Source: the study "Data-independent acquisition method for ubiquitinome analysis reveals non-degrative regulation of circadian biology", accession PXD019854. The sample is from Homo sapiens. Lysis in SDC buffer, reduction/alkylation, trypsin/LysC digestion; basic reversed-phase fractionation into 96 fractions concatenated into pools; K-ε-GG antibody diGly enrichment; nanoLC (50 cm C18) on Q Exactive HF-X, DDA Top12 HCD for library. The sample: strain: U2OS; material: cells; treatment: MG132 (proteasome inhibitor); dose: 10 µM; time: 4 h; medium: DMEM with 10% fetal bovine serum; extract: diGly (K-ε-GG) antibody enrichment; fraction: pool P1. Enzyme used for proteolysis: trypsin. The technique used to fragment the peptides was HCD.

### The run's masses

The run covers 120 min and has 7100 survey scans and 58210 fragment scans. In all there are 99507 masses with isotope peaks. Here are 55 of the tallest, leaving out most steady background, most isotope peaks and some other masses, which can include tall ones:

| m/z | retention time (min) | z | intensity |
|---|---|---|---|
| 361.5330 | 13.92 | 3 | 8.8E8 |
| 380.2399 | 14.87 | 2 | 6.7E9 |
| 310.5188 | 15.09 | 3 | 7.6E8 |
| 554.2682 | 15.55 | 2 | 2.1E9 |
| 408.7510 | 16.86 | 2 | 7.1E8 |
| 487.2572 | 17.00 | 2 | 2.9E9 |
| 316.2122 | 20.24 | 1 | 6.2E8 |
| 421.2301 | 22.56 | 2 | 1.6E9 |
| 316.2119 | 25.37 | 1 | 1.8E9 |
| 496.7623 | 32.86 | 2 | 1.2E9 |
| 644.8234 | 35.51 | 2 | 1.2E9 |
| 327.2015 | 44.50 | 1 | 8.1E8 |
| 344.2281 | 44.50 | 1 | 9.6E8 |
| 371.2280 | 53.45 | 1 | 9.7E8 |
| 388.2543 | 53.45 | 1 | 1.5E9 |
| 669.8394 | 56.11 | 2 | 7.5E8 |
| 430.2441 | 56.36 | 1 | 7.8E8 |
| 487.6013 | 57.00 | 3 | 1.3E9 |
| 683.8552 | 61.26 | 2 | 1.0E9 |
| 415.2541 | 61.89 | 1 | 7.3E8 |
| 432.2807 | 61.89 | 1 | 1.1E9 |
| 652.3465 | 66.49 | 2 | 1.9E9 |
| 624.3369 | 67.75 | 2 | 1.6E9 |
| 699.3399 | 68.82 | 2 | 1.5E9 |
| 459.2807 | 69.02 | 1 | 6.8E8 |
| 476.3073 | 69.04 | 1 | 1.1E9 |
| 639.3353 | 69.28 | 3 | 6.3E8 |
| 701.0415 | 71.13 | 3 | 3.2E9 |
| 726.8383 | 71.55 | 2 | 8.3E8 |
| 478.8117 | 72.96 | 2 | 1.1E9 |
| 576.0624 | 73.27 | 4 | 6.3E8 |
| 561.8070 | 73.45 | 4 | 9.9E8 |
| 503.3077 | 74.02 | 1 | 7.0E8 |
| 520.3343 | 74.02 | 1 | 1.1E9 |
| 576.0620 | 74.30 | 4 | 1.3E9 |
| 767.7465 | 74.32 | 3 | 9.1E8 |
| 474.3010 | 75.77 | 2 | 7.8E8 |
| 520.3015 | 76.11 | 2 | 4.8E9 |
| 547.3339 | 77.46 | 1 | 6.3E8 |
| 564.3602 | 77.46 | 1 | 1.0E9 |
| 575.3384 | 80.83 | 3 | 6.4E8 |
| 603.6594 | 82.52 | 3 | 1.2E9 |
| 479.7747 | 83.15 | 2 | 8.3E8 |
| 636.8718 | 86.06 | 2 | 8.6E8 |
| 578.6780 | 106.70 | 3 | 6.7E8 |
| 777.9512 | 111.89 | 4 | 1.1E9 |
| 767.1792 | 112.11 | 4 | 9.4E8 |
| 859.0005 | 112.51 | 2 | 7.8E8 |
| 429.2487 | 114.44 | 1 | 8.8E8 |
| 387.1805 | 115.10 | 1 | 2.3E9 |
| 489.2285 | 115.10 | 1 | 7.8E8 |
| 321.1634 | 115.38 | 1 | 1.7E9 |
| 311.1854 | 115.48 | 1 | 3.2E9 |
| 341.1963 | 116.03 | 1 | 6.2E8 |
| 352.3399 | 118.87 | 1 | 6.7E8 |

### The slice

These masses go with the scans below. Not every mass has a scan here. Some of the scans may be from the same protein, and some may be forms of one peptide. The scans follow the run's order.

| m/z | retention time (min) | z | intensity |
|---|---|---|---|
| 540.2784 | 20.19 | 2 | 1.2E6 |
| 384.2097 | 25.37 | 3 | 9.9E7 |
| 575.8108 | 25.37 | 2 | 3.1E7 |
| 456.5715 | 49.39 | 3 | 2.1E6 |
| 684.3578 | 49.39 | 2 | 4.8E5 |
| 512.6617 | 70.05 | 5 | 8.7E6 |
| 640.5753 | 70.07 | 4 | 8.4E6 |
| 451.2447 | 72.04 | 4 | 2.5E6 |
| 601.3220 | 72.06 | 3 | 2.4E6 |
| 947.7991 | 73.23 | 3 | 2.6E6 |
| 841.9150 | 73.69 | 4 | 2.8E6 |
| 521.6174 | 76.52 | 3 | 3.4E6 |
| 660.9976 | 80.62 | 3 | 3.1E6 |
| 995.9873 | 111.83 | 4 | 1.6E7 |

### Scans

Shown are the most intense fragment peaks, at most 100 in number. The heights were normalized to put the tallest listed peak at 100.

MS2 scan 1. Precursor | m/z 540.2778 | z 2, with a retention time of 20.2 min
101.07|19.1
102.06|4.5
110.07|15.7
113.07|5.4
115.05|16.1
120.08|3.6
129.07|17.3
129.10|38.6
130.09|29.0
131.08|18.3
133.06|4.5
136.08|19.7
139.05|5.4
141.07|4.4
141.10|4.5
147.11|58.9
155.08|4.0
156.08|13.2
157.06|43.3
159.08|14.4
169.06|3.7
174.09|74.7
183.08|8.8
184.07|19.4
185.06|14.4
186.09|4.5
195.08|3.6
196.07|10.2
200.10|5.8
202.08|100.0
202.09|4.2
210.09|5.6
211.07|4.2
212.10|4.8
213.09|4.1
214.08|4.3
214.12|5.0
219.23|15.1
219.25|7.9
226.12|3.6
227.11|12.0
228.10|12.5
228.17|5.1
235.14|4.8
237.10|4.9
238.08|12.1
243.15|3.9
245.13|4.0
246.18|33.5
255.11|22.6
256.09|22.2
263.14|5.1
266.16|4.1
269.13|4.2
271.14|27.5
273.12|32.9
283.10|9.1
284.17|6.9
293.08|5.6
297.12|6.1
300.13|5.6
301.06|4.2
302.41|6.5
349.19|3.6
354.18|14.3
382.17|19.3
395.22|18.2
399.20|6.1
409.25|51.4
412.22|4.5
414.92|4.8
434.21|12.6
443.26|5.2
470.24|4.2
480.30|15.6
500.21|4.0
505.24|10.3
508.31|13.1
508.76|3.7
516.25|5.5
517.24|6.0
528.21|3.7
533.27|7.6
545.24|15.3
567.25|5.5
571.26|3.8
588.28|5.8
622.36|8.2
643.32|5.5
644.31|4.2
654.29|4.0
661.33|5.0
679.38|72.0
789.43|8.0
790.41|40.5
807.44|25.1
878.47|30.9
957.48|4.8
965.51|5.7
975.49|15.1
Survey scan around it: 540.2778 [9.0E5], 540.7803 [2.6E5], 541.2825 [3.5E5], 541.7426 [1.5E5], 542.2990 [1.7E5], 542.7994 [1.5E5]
Best hit: NSAQGNVYVK (high)
Matched peaks: y_1 = 147.11 | y_2 = 246.18 | y_3 = 409.25 | y_4 = 508.31 | y_5 = 622.36 | y_6 = 679.38 | y_7 = 807.44 | y_8 = 878.47 | y_9 = 965.51 | b_2 = 202.08 | b_3 = 273.12 | y_1-H2O = 129.10 | y_1-NH3 = 130.09 | y_2-H2O = 228.17 | y_7-NH3 = 790.41 | b_2-H2O = 184.07 | b_2-NH3 = 185.06 | b_3-H2O = 255.11 | b_3-NH3 = 256.09 | b_7-NH3 = 654.29 | a_2 = 174.09 | a_3 = 245.13 | int. SA-CO = 131.08 | int. SA-H2O = 141.07 | int. SA = 159.08 | int. QG = 186.09 | int. AQ = 200.10 | int. NV = 214.12 | int. VY-CO = 235.14 | int. VY = 263.14 | int. GNV = 271.14 | int. QGN = 300.13 | int. QGNV = 399.20 | int. GNVY = 434.21 | Q immonium = 101.07 | Y immonium = 136.08

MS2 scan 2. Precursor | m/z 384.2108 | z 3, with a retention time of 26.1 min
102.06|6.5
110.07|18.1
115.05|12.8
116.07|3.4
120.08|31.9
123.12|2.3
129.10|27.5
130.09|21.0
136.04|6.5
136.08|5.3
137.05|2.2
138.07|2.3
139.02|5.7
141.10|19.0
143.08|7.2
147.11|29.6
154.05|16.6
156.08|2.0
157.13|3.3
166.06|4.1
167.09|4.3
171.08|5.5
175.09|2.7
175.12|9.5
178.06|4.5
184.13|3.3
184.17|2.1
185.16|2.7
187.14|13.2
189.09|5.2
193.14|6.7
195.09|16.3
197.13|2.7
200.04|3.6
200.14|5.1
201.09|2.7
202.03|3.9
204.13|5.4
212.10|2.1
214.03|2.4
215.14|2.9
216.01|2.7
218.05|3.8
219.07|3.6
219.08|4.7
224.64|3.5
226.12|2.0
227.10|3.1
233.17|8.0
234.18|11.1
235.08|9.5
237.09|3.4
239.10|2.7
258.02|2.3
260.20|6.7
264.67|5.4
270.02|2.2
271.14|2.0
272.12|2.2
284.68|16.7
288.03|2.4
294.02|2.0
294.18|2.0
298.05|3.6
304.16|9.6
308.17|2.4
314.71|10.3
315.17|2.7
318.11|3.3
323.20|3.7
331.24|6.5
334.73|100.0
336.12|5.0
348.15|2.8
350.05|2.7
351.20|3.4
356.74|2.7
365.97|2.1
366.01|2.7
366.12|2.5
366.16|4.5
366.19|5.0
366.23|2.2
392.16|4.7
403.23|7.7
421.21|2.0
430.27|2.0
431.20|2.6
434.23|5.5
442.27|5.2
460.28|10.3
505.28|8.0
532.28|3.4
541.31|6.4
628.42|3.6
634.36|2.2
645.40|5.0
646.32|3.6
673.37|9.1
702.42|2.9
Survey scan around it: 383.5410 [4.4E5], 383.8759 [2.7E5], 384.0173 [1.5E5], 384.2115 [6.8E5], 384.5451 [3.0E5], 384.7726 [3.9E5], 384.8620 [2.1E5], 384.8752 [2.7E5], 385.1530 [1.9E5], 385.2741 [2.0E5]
Best hit: SM(ox)TLK(gg)EAIK (fairly high)
Matched peaks: y_1 = 147.11 | y_2 = 260.20 | y_3 = 331.24 | y_4 = 460.28 | y_5 = 702.42 | b_2 = 235.08 | b_3 = 336.12 | y_1-H2O = 129.10 | y_1-NH3 = 130.09 | y_4-H2O = 442.27 | b_2-CH4SO = 171.08 | b_3-CH4SO = 272.12 | b_3-H2O = 318.11 | b_4-H2O = 431.20 | E immonium = 102.06

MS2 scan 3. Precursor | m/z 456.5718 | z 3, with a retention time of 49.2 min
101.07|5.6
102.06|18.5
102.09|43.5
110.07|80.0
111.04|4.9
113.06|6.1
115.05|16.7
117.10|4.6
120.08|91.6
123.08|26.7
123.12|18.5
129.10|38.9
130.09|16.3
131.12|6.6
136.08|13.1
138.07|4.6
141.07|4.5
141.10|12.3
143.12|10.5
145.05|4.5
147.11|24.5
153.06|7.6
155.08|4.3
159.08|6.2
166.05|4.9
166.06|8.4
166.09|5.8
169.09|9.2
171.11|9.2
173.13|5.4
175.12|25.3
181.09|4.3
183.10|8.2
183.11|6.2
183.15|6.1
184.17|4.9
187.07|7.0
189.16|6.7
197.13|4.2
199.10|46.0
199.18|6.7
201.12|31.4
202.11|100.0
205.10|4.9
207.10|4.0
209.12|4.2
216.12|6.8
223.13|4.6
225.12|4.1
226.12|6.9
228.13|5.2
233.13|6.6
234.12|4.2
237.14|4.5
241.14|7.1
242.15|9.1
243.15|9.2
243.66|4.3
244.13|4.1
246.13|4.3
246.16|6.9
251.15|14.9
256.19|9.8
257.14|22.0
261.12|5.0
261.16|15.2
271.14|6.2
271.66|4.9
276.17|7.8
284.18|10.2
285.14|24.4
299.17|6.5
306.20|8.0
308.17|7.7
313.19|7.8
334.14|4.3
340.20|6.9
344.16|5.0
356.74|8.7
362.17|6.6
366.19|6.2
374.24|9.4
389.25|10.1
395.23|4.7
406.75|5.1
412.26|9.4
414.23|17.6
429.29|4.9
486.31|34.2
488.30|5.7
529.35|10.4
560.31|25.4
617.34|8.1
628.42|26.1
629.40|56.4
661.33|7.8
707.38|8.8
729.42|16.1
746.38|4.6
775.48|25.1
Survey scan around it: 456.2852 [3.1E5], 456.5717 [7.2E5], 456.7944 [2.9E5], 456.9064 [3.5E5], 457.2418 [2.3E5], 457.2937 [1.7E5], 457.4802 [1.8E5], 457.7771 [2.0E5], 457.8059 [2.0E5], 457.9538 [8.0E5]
Best hit: K(gg)M(ox)GTLFGELNK (high)
Matched peaks: y_1 = 147.11 | y_2 = 261.16 | y_3 = 374.24 | y_5 = 560.31 | y_6 = 707.38 | b_5 = 661.33 | y_1-H2O = 129.10 | y_1-NH3 = 130.09 | y_2-H2O = 243.15 | y_2-NH3 = 244.13 | E immonium = 102.06 | F immonium = 120.08

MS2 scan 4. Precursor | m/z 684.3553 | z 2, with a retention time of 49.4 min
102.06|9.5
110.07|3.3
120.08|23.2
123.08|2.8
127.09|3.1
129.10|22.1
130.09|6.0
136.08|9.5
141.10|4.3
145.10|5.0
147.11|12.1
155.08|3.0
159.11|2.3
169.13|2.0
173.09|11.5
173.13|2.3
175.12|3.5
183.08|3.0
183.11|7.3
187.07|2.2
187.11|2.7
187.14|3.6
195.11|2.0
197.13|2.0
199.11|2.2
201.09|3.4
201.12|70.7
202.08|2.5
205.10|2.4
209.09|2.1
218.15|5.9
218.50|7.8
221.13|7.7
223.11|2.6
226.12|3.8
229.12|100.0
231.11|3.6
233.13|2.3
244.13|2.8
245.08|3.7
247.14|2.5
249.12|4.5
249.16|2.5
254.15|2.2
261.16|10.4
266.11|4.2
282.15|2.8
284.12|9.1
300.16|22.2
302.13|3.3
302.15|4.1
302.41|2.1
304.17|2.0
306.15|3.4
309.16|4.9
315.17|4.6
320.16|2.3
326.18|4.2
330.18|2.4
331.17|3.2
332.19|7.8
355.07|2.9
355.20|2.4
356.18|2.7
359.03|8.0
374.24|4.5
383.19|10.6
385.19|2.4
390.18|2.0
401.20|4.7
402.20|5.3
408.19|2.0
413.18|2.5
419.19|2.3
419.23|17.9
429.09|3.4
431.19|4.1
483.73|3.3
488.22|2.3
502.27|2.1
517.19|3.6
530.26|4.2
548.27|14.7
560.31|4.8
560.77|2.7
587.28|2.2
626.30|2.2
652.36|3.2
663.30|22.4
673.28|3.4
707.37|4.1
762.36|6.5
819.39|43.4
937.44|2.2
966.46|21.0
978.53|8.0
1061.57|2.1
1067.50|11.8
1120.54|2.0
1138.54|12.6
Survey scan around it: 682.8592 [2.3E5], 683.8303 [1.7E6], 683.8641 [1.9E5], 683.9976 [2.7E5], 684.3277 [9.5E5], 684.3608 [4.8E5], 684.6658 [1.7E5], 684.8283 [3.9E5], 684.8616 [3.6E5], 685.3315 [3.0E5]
Same neutral mass as scan 3, at another charge and at about the same time. Recurring here: scan 3's y_1, y_2, y_3, y_5 and y_6.
Best hit: K(gg)M(ox)GTLFGELNK (fairly high)
Matched peaks: y_1 = 147.11 | y_2 = 261.16 | y_3 = 374.24 | y_5 = 560.31 | y_6 = 707.37 | y_9 = 978.53 | b_2 = 390.18 | y_1-H2O = 129.10 | y_1-NH3 = 130.09 | y_2-NH3 = 244.13 | y_10-CH4SO = 1061.57 | b_2-CH4SO = 326.18 | prec-CH4SO²⁺ = 652.36 | E immonium = 102.06 | F immonium = 120.08

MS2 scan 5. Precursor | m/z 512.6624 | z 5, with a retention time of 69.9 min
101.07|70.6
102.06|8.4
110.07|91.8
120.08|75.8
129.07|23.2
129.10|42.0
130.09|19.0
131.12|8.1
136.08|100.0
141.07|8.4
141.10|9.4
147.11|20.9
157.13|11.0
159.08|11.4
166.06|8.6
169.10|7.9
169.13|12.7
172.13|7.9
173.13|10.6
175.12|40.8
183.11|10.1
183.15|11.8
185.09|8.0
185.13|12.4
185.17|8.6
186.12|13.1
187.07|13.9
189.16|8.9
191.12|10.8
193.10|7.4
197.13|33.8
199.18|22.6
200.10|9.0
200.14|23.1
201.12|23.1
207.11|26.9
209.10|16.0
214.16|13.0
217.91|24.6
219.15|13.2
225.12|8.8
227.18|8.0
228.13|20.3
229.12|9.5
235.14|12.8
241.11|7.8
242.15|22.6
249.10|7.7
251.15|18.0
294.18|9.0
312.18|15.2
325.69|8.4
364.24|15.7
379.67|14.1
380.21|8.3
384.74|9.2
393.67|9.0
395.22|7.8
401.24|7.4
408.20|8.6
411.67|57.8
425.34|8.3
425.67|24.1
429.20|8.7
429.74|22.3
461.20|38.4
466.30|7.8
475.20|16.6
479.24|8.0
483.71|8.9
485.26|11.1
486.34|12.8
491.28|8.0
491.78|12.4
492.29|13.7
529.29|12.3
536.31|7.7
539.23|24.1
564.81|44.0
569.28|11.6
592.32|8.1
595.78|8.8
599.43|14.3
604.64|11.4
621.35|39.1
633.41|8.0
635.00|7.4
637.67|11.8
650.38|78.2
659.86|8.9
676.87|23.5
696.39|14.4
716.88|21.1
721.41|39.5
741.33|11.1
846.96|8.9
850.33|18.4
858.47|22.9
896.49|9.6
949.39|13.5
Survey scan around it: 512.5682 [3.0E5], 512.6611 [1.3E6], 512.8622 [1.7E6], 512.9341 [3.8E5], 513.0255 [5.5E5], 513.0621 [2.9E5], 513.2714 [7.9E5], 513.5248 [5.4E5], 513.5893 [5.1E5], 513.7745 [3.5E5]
Best hit: VGDHM(ox)M(ox)FVQLQLAAQHAPLQHR (high)
Matched peaks: y_1 = 175.12 | y_2 = 312.18 | y_5 = 650.38 | y_5²⁺ = 325.69 | y_6 = 721.41 | y_7 = 858.47 | y_7²⁺ = 429.74 | y_9²⁺ = 529.29 | y_10²⁺ = 564.81 | y_11²⁺ = 621.35 | b_7 = 850.33 | b_7²⁺ = 425.67 | b_8 = 949.39 | b_8²⁺ = 475.20 | b_9²⁺ = 539.23 | y_8-NH3²⁺ = 485.26 | y_12-NH3²⁺ = 676.87 | a_2 = 129.10 | int. AAQH = 408.20 | Q immonium = 101.07 | H immonium = 110.07 | F immonium = 120.08

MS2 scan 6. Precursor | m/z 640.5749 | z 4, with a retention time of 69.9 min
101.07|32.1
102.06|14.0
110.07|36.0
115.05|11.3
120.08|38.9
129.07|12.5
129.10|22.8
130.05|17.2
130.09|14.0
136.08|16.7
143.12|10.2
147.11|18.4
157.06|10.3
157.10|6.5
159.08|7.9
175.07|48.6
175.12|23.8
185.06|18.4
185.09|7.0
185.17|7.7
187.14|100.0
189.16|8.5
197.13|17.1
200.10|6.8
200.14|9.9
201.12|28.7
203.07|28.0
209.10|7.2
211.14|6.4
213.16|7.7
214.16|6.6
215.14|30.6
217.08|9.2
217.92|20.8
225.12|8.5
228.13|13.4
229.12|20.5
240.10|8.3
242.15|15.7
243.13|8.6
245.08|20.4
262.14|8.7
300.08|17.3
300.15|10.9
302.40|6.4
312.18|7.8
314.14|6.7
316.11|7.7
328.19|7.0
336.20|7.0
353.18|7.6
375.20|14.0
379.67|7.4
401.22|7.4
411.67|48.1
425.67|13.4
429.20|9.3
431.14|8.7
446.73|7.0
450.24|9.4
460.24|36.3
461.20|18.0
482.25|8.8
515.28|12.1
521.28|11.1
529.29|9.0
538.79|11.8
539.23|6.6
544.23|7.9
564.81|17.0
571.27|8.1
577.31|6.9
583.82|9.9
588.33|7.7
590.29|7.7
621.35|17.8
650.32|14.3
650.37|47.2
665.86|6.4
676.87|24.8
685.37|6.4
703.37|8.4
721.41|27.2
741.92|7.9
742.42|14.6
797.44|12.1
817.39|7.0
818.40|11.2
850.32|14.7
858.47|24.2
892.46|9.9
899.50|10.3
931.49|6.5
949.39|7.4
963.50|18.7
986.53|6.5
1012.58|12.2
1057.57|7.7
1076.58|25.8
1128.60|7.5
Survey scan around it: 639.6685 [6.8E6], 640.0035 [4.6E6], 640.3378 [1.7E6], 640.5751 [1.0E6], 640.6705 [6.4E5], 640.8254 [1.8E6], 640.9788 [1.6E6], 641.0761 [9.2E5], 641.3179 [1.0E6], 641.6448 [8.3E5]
Same neutral mass as scan 5, in a different charge state and at about the same time. Shared peaks include that scan's y_1, y_2, y_5, y_6, y_7, y_9²⁺, y_10²⁺ and y_11²⁺.
Best hit: VGDHM(ox)M(ox)FVQLQLAAQHAPLQHR (high)
Matched peaks: y_1 = 175.12 | y_2 = 312.18 | y_5 = 650.37 | y_6 = 721.41 | y_7 = 858.47 | y_8 = 986.53 | y_9 = 1057.57 | y_9²⁺ = 529.29 | y_10 = 1128.60 | y_10²⁺ = 564.81 | y_11²⁺ = 621.35 | y_12²⁺ = 685.37 | y_13²⁺ = 741.92 | b_2 = 157.10 | b_7 = 850.32 | b_7²⁺ = 425.67 | b_8 = 949.39 | b_9²⁺ = 539.23 | y_12-NH3²⁺ = 676.87 | y_14-NH3²⁺ = 797.44 | a_2 = 129.10 | int. FVQ = 375.20 | Q immonium = 101.07 | H immonium = 110.07 | F immonium = 120.08

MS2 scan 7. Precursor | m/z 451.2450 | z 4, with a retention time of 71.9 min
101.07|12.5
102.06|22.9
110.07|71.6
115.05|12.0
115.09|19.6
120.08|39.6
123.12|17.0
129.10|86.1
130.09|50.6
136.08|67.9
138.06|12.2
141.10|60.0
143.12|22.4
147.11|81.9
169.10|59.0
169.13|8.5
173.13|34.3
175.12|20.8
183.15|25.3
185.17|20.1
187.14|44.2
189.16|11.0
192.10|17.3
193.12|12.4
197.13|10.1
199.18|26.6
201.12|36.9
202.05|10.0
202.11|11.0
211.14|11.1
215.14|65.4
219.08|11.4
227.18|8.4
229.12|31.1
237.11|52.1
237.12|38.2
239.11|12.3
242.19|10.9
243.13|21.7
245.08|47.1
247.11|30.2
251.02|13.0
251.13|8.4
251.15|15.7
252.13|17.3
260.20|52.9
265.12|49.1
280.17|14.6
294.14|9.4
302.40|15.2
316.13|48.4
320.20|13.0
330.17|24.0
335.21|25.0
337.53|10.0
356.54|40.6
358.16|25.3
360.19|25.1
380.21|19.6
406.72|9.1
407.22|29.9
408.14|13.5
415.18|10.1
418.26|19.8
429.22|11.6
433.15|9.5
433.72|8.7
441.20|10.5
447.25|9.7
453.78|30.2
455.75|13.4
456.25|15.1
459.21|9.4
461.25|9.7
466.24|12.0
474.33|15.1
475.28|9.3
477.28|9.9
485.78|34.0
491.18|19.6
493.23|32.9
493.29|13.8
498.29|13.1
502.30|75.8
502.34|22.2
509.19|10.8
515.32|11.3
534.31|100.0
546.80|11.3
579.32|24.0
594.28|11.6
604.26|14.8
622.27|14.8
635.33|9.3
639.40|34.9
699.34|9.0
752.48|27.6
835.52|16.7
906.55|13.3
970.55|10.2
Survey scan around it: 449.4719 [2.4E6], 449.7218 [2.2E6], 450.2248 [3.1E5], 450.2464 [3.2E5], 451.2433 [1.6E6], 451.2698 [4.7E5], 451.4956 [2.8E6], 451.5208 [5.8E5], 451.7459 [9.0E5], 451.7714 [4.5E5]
Best hit: YTLDELPAM(ox)LHK(gg)LK (high)
Matched peaks: y_1 = 147.11 | y_2 = 260.20 | y_3 = 502.34 | y_4 = 639.40 | y_4²⁺ = 320.20 | y_5 = 752.48 | y_7 = 970.55 | y_7²⁺ = 485.78 | y_8²⁺ = 534.31 | y_8³⁺ = 356.54 | b_2 = 265.12 | b_4 = 493.23 | b_5 = 622.27 | y_1-H2O = 129.10 | y_1-NH3 = 130.09 | y_2-H2O = 242.19 | y_6-CH4SO = 835.52 | y_7-CH4SO = 906.55 | y_7-CH4SO²⁺ = 453.78 | b_2-H2O = 247.11 | b_3-H2O = 360.19 | b_5-H2O = 604.26 | a_2 = 237.12 | a_5 = 594.28 | int. PAM(ox) = 316.13 | int. TLD = 330.17 | int. LDE = 358.16 | int. LPAM(ox) = 429.22 | int. TLDE = 459.21 | int. LHK(gg) = 493.29 | E immonium = 102.06 | H immonium = 110.07 | Y immonium = 136.08

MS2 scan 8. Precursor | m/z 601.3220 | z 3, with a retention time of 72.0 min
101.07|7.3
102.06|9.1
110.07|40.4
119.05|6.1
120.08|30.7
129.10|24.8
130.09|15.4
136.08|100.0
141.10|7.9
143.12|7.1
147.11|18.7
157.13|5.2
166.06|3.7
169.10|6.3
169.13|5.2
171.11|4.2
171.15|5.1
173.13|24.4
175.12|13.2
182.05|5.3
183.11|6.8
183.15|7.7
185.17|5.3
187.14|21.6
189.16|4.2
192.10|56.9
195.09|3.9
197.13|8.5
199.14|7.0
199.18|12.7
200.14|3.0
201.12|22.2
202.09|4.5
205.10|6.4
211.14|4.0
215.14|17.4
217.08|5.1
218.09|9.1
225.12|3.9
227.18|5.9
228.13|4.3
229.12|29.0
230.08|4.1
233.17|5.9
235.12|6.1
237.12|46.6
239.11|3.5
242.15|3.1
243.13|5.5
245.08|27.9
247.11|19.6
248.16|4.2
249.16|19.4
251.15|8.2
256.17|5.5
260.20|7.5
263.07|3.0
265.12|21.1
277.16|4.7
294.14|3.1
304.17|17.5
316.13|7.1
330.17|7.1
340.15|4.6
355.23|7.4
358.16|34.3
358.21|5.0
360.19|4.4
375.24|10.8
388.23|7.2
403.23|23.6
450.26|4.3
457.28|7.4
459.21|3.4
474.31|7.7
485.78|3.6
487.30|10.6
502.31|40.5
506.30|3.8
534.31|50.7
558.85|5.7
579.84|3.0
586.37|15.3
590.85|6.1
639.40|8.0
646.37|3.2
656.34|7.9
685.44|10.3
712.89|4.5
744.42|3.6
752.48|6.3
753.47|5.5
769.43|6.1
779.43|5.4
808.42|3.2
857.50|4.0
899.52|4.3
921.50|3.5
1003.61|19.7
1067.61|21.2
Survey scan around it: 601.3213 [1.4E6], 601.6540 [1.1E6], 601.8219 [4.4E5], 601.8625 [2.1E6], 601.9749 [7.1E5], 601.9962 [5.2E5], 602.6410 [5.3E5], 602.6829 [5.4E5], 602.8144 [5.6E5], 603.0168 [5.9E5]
The same neutral mass as scan 7, in a different charge state and at about the same time. Recurring here: scan 7's b_2, y_1, y_2, y_4, y_5, y_7²⁺ and y_8²⁺.
Best hit: YTLDELPAM(ox)LHK(gg)LK (high)
Matched peaks: y_1 = 147.11 | y_2 = 260.20 | y_4 = 639.40 | y_5 = 752.48 | y_6 = 899.52 | y_6²⁺ = 450.26 | y_7²⁺ = 485.78 | y_8 = 1067.61 | y_8²⁺ = 534.31 | y_9²⁺ = 590.85 | y_11²⁺ = 712.89 | y_12²⁺ = 769.43 | b_2 = 265.12 | y_1-H2O = 129.10 | y_1-NH3 = 130.09 | y_8-CH4SO = 1003.61 | y_8-CH4SO²⁺ = 502.31 | y_9-CH4SO²⁺ = 558.85 | y_10-H2O²⁺ = 646.37 | b_2-H2O = 247.11 | b_3-H2O = 360.19 | a_2 = 237.12 | int. PAM(ox) = 316.13 | int. TLD = 330.17 | int. LDE-H2O = 340.15 | int. LDE = 358.16 | int. TLDE = 459.21 | int. PAM(ox)LHK(gg) = 808.42 | E immonium = 102.06 | H immonium = 110.07 | Y immonium = 136.08

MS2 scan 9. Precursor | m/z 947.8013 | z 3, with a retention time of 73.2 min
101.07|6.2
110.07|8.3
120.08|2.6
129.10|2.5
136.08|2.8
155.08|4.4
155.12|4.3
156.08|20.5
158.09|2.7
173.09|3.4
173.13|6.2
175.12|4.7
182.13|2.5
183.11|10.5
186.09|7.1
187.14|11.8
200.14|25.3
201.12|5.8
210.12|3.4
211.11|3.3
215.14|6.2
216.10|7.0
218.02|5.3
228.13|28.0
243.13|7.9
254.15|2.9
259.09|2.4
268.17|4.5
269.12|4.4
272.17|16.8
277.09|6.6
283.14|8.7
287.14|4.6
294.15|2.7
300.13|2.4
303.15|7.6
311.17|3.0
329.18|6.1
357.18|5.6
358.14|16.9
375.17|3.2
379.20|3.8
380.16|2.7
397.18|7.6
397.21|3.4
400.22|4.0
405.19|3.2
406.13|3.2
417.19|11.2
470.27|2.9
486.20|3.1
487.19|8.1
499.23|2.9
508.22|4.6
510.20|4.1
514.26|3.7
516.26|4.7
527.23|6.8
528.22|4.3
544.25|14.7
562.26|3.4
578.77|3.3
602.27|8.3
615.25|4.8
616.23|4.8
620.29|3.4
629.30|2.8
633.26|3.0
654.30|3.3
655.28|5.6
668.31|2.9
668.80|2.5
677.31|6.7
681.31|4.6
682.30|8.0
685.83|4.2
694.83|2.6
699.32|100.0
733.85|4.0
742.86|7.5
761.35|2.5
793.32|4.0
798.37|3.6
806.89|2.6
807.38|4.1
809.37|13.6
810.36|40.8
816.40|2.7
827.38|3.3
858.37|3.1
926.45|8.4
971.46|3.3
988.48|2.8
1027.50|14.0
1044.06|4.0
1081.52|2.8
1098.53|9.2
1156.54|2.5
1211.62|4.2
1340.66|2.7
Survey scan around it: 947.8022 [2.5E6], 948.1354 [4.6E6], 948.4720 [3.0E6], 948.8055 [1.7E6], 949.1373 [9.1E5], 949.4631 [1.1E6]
Best hit: QVM(ox)EEK(gg)LNATNIELATVQPGQNFH (high)
Matched peaks: y_1 = 156.08 | y_2 = 303.15 | y_3 = 417.19 | y_5 = 602.27 | y_6 = 699.32 | y_7 = 827.38 | y_8 = 926.45 | y_9 = 1027.50 | y_10 = 1098.53 | y_11 = 1211.62 | y_12 = 1340.66 | b_2 = 228.13 | b_3 = 375.17 | b_5 = 633.26 | b_7 = 988.48 | b_11²⁺ = 694.83 | y_4-NH3 = 528.22 | y_6-NH3 = 682.30 | y_7-NH3 = 810.36 | y_10-NH3 = 1081.52 | b_2-H2O = 210.12 | b_2-NH3 = 211.11 | b_3-CH4SO = 311.17 | b_3-NH3 = 358.14 | b_4-H2O = 486.20 | b_4-NH3 = 487.19 | b_5-H2O = 615.25 | b_5-NH3 = 616.23 | b_6-NH3 = 858.37 | b_7-NH3 = 971.46 | b_9-NH3 = 1156.54 | b_9-NH3²⁺ = 578.77 | b_10-NH3²⁺ = 629.30 | b_11-H2O²⁺ = 685.83 | b_12-NH3²⁺ = 742.86 | b_13-H2O²⁺ = 806.89 | b_13-NH3²⁺ = 807.38 | a_1 = 101.07 | a_2 = 200.14 | int. PG = 155.08 | int. NA-CO = 158.09 | int. AT = 173.09 | int. TV-CO = 173.13 | int. TV-H2O = 183.11 | int. NA = 186.09 | int. TV = 201.12 | int. IE-CO = 215.14 | int. TN = 216.10 | int. IE = 243.13 | int. EE = 259.09 | int. NAT-H2O = 269.12 | int. M(ox)E = 277.09 | int. QPG = 283.14 | int. NAT = 287.14 | int. GQN = 300.13 | int. TNI = 329.18 | int. NIE = 357.18 | int. PGQN = 397.18 | int. LNAT = 400.22 | int. M(ox)EE = 406.13 | int. NIEL = 470.27 | int. PGQNF = 544.25 | H immonium = 110.07 | F immonium = 120.08

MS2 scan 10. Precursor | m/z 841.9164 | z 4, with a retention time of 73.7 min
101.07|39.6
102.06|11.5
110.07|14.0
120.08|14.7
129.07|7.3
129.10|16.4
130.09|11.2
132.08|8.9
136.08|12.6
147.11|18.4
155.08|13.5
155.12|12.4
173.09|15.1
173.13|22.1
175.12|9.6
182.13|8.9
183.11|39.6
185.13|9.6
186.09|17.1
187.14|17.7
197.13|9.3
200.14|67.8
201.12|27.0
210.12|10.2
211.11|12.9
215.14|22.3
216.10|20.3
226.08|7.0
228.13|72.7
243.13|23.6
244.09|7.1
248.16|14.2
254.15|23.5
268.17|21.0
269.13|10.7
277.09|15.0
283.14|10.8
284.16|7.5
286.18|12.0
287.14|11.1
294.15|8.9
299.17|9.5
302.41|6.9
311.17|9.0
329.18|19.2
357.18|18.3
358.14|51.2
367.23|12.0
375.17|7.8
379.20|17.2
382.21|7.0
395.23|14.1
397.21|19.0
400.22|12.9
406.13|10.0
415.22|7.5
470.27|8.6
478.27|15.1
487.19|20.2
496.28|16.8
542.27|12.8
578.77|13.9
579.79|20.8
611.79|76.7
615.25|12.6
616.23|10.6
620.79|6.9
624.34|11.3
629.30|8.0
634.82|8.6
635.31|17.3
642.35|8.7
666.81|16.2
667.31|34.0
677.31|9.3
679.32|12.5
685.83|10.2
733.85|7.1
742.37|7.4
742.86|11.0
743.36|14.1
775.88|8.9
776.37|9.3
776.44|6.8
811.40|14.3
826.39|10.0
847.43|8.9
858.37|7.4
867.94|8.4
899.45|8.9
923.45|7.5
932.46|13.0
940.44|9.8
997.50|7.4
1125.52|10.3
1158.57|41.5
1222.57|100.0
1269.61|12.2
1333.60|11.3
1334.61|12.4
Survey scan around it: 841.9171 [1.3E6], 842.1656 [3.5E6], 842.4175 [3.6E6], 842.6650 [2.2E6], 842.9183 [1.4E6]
Relative to scan 9, the neutral mass is about 523.25 Da heavier. The peaks in common include that scan's b_2 and b_3. Shifted by that mass: that scan's y_1 to 679.32 (y_5 here), y_2 to 826.39 (y_6 here), y_3 to 940.44 (y_7 here), y_5 to 1125.52 (y_9 here), y_6 to 1222.57 (y_10 here).
Best hit: QVM(ox)EEK(gg)LNATNIELATVQPGQNFHM(ox)FTK (high)
Matched peaks: y_1 = 147.11 | y_2 = 248.16 | y_3 = 395.23 | y_4 = 542.27 | y_5 = 679.32 | y_6 = 826.39 | y_7 = 940.44 | y_9 = 1125.52 | y_10 = 1222.57 | y_10²⁺ = 611.79 | y_13²⁺ = 775.88 | y_14²⁺ = 811.40 | y_15²⁺ = 867.94 | y_16²⁺ = 932.46 | y_25³⁺ = 997.50 | b_2 = 228.13 | b_3 = 375.17 | y_1-H2O = 129.10 | y_1-NH3 = 130.09 | y_4-CH4SO = 478.27 | y_10-CH4SO = 1158.57 | y_10-CH4SO²⁺ = 579.79 | y_11-NH3 = 1333.60 | y_11-H2O²⁺ = 666.81 | y_11-NH3²⁺ = 667.31 | y_16-H2O²⁺ = 923.45 | b_2-H2O = 210.12 | b_2-NH3 = 211.11 | b_3-CH4SO = 311.17 | b_3-NH3 = 358.14 | b_4-NH3 = 487.19 | b_5-H2O = 615.25 | b_5-NH3 = 616.23 | b_6-NH3 = 858.37 | b_9-NH3²⁺ = 578.77 | b_10-NH3²⁺ = 629.30 | b_11-H2O²⁺ = 685.83 | b_12-H2O²⁺ = 742.37 | b_12-NH3²⁺ = 742.86 | b_15-NH3²⁺ = 899.45 | a_1 = 101.07 | a_2 = 200.14 | int. PG = 155.08 | int. AT = 173.09 | int. TV-CO = 173.13 | int. TV-H2O = 183.11 | int. LA = 185.13 | int. NA = 186.09 | int. TV = 201.12 | int. IE-CO = 215.14 | int. TN = 216.10 | int. IE = 243.13 | int. LAT-H2O = 268.17 | int. NAT-H2O = 269.13 | int. M(ox)E = 277.09 | int. QPG = 283.14 | int. LAT = 286.18 | int. NAT = 287.14 | int. LNA = 299.17 | int. TNI = 329.18 | int. NIE = 357.18 | int. VQPG = 382.21 | int. LNAT = 400.22 | int. M(ox)EE = 406.13 | int. ELAT = 415.22 | E immonium = 102.06 | H immonium = 110.07 | F immonium = 120.08 | b_12-NH3²⁺+i = 743.36 | y_11-NH3+i = 1334.61

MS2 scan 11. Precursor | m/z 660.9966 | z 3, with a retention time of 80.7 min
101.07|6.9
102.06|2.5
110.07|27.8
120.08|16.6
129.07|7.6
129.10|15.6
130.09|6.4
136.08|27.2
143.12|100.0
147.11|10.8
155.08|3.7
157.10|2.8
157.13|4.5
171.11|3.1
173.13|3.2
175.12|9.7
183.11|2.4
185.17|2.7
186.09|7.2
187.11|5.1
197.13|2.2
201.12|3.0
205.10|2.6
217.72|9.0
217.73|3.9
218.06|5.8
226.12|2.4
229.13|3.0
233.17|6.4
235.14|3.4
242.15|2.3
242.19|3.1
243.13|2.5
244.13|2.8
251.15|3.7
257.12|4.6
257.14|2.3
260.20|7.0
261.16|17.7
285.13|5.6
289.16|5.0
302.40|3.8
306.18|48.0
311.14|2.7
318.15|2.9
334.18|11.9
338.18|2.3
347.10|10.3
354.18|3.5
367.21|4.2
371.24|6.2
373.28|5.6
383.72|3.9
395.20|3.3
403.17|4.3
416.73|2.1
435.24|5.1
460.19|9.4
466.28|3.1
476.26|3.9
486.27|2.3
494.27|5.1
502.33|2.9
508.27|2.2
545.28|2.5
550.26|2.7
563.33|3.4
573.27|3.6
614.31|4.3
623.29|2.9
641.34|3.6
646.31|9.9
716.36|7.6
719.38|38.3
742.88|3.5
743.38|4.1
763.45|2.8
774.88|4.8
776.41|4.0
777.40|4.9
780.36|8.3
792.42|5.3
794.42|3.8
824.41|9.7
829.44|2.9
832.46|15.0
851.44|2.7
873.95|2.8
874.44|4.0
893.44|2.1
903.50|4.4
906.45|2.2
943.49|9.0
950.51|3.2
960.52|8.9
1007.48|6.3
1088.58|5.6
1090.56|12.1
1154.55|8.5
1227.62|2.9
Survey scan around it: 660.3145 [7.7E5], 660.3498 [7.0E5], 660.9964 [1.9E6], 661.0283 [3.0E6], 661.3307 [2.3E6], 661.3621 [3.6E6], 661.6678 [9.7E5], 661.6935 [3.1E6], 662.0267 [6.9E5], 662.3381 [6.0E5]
Best hit: (cam)-LYVGSLHFNITEDM(ox)LR (low)
Matched peaks: y_1 = 175.12 | y_3 = 435.24 | y_4 = 550.26 | y_6 = 780.36 | y_7 = 893.44 | y_8 = 1007.48 | y_9 = 1154.55 | y_10²⁺ = 646.31 | y_13²⁺ = 774.88 | y_14²⁺ = 824.41 | b_1 = 171.11 | b_2 = 334.18 | y_3-CH4SO = 371.24 | y_4-CH4SO = 486.27 | y_6-CH4SO = 716.36 | y_7-CH4SO = 829.44 | y_8-CH4SO = 943.49 | y_9-CH4SO = 1090.56 | y_10-CH4SO = 1227.62 | y_10-CH4SO²⁺ = 614.31 | y_13-CH4SO²⁺ = 742.88 | y_14-CH4SO²⁺ = 792.42 | a_1 = 143.12 | a_2 = 306.18 | int. VG-CO = 129.10 | int. VG = 157.10 | int. SL-CO = 173.13 | int. SL-H2O = 183.11 | int. SL = 201.12 | int. VGS-H2O = 226.12 | int. VGS = 244.13 | int. LH = 251.15 | int. HF-CO = 257.14 | int. HF = 285.13 | int. SLH = 338.18 | int. GSLH = 395.20 | E immonium = 102.06 | H immonium = 110.07 | F immonium = 120.08 | Y immonium = 136.08 | y_13-CH4SO²⁺+i = 743.38

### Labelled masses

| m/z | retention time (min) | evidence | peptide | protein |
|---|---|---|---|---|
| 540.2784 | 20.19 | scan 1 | NSAQGNVYVK | RBM39 |
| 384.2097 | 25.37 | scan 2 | SM(ox)TLK(gg)EAIK | PSMA5 |
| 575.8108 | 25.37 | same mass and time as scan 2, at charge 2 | SM(ox)TLK(gg)EAIK | PSMA5 |
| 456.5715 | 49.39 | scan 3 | K(gg)M(ox)GTLFGELNK | FAM241A |
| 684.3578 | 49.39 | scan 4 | K(gg)M(ox)GTLFGELNK | FAM241A |
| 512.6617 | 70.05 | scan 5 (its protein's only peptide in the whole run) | VGDHM(ox)M(ox)FVQLQLAAQHAPLQHR | MIDN (rests on one peptide) |
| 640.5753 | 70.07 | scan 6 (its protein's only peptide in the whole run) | VGDHM(ox)M(ox)FVQLQLAAQHAPLQHR | MIDN (rests on one peptide) |
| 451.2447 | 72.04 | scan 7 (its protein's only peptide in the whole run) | YTLDELPAM(ox)LHK(gg)LK | KDM5C (rests on one peptide) |
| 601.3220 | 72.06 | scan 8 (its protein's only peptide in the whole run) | YTLDELPAM(ox)LHK(gg)LK | KDM5C (rests on one peptide) |
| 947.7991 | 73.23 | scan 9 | QVM(ox)EEK(gg)LNATNIELATVQPGQNFH | PSMA5 |
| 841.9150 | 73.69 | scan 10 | QVM(ox)EEK(gg)LNATNIELATVQPGQNFHM(ox)FTK | PSMA5 |
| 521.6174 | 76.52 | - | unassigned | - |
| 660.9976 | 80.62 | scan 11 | (cam)-LYVGSLHFNITEDM(ox)LR (only a guess) | RBM39 (or a close relative), if the peptide is right |
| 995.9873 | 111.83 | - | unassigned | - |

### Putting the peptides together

- Scans 2, 9 and 10: 3 peptides of Proteasome subunit alpha type-5 (PSMA5, P28066). These scans cover residues 188-196 and 204-231 of its 241 residues.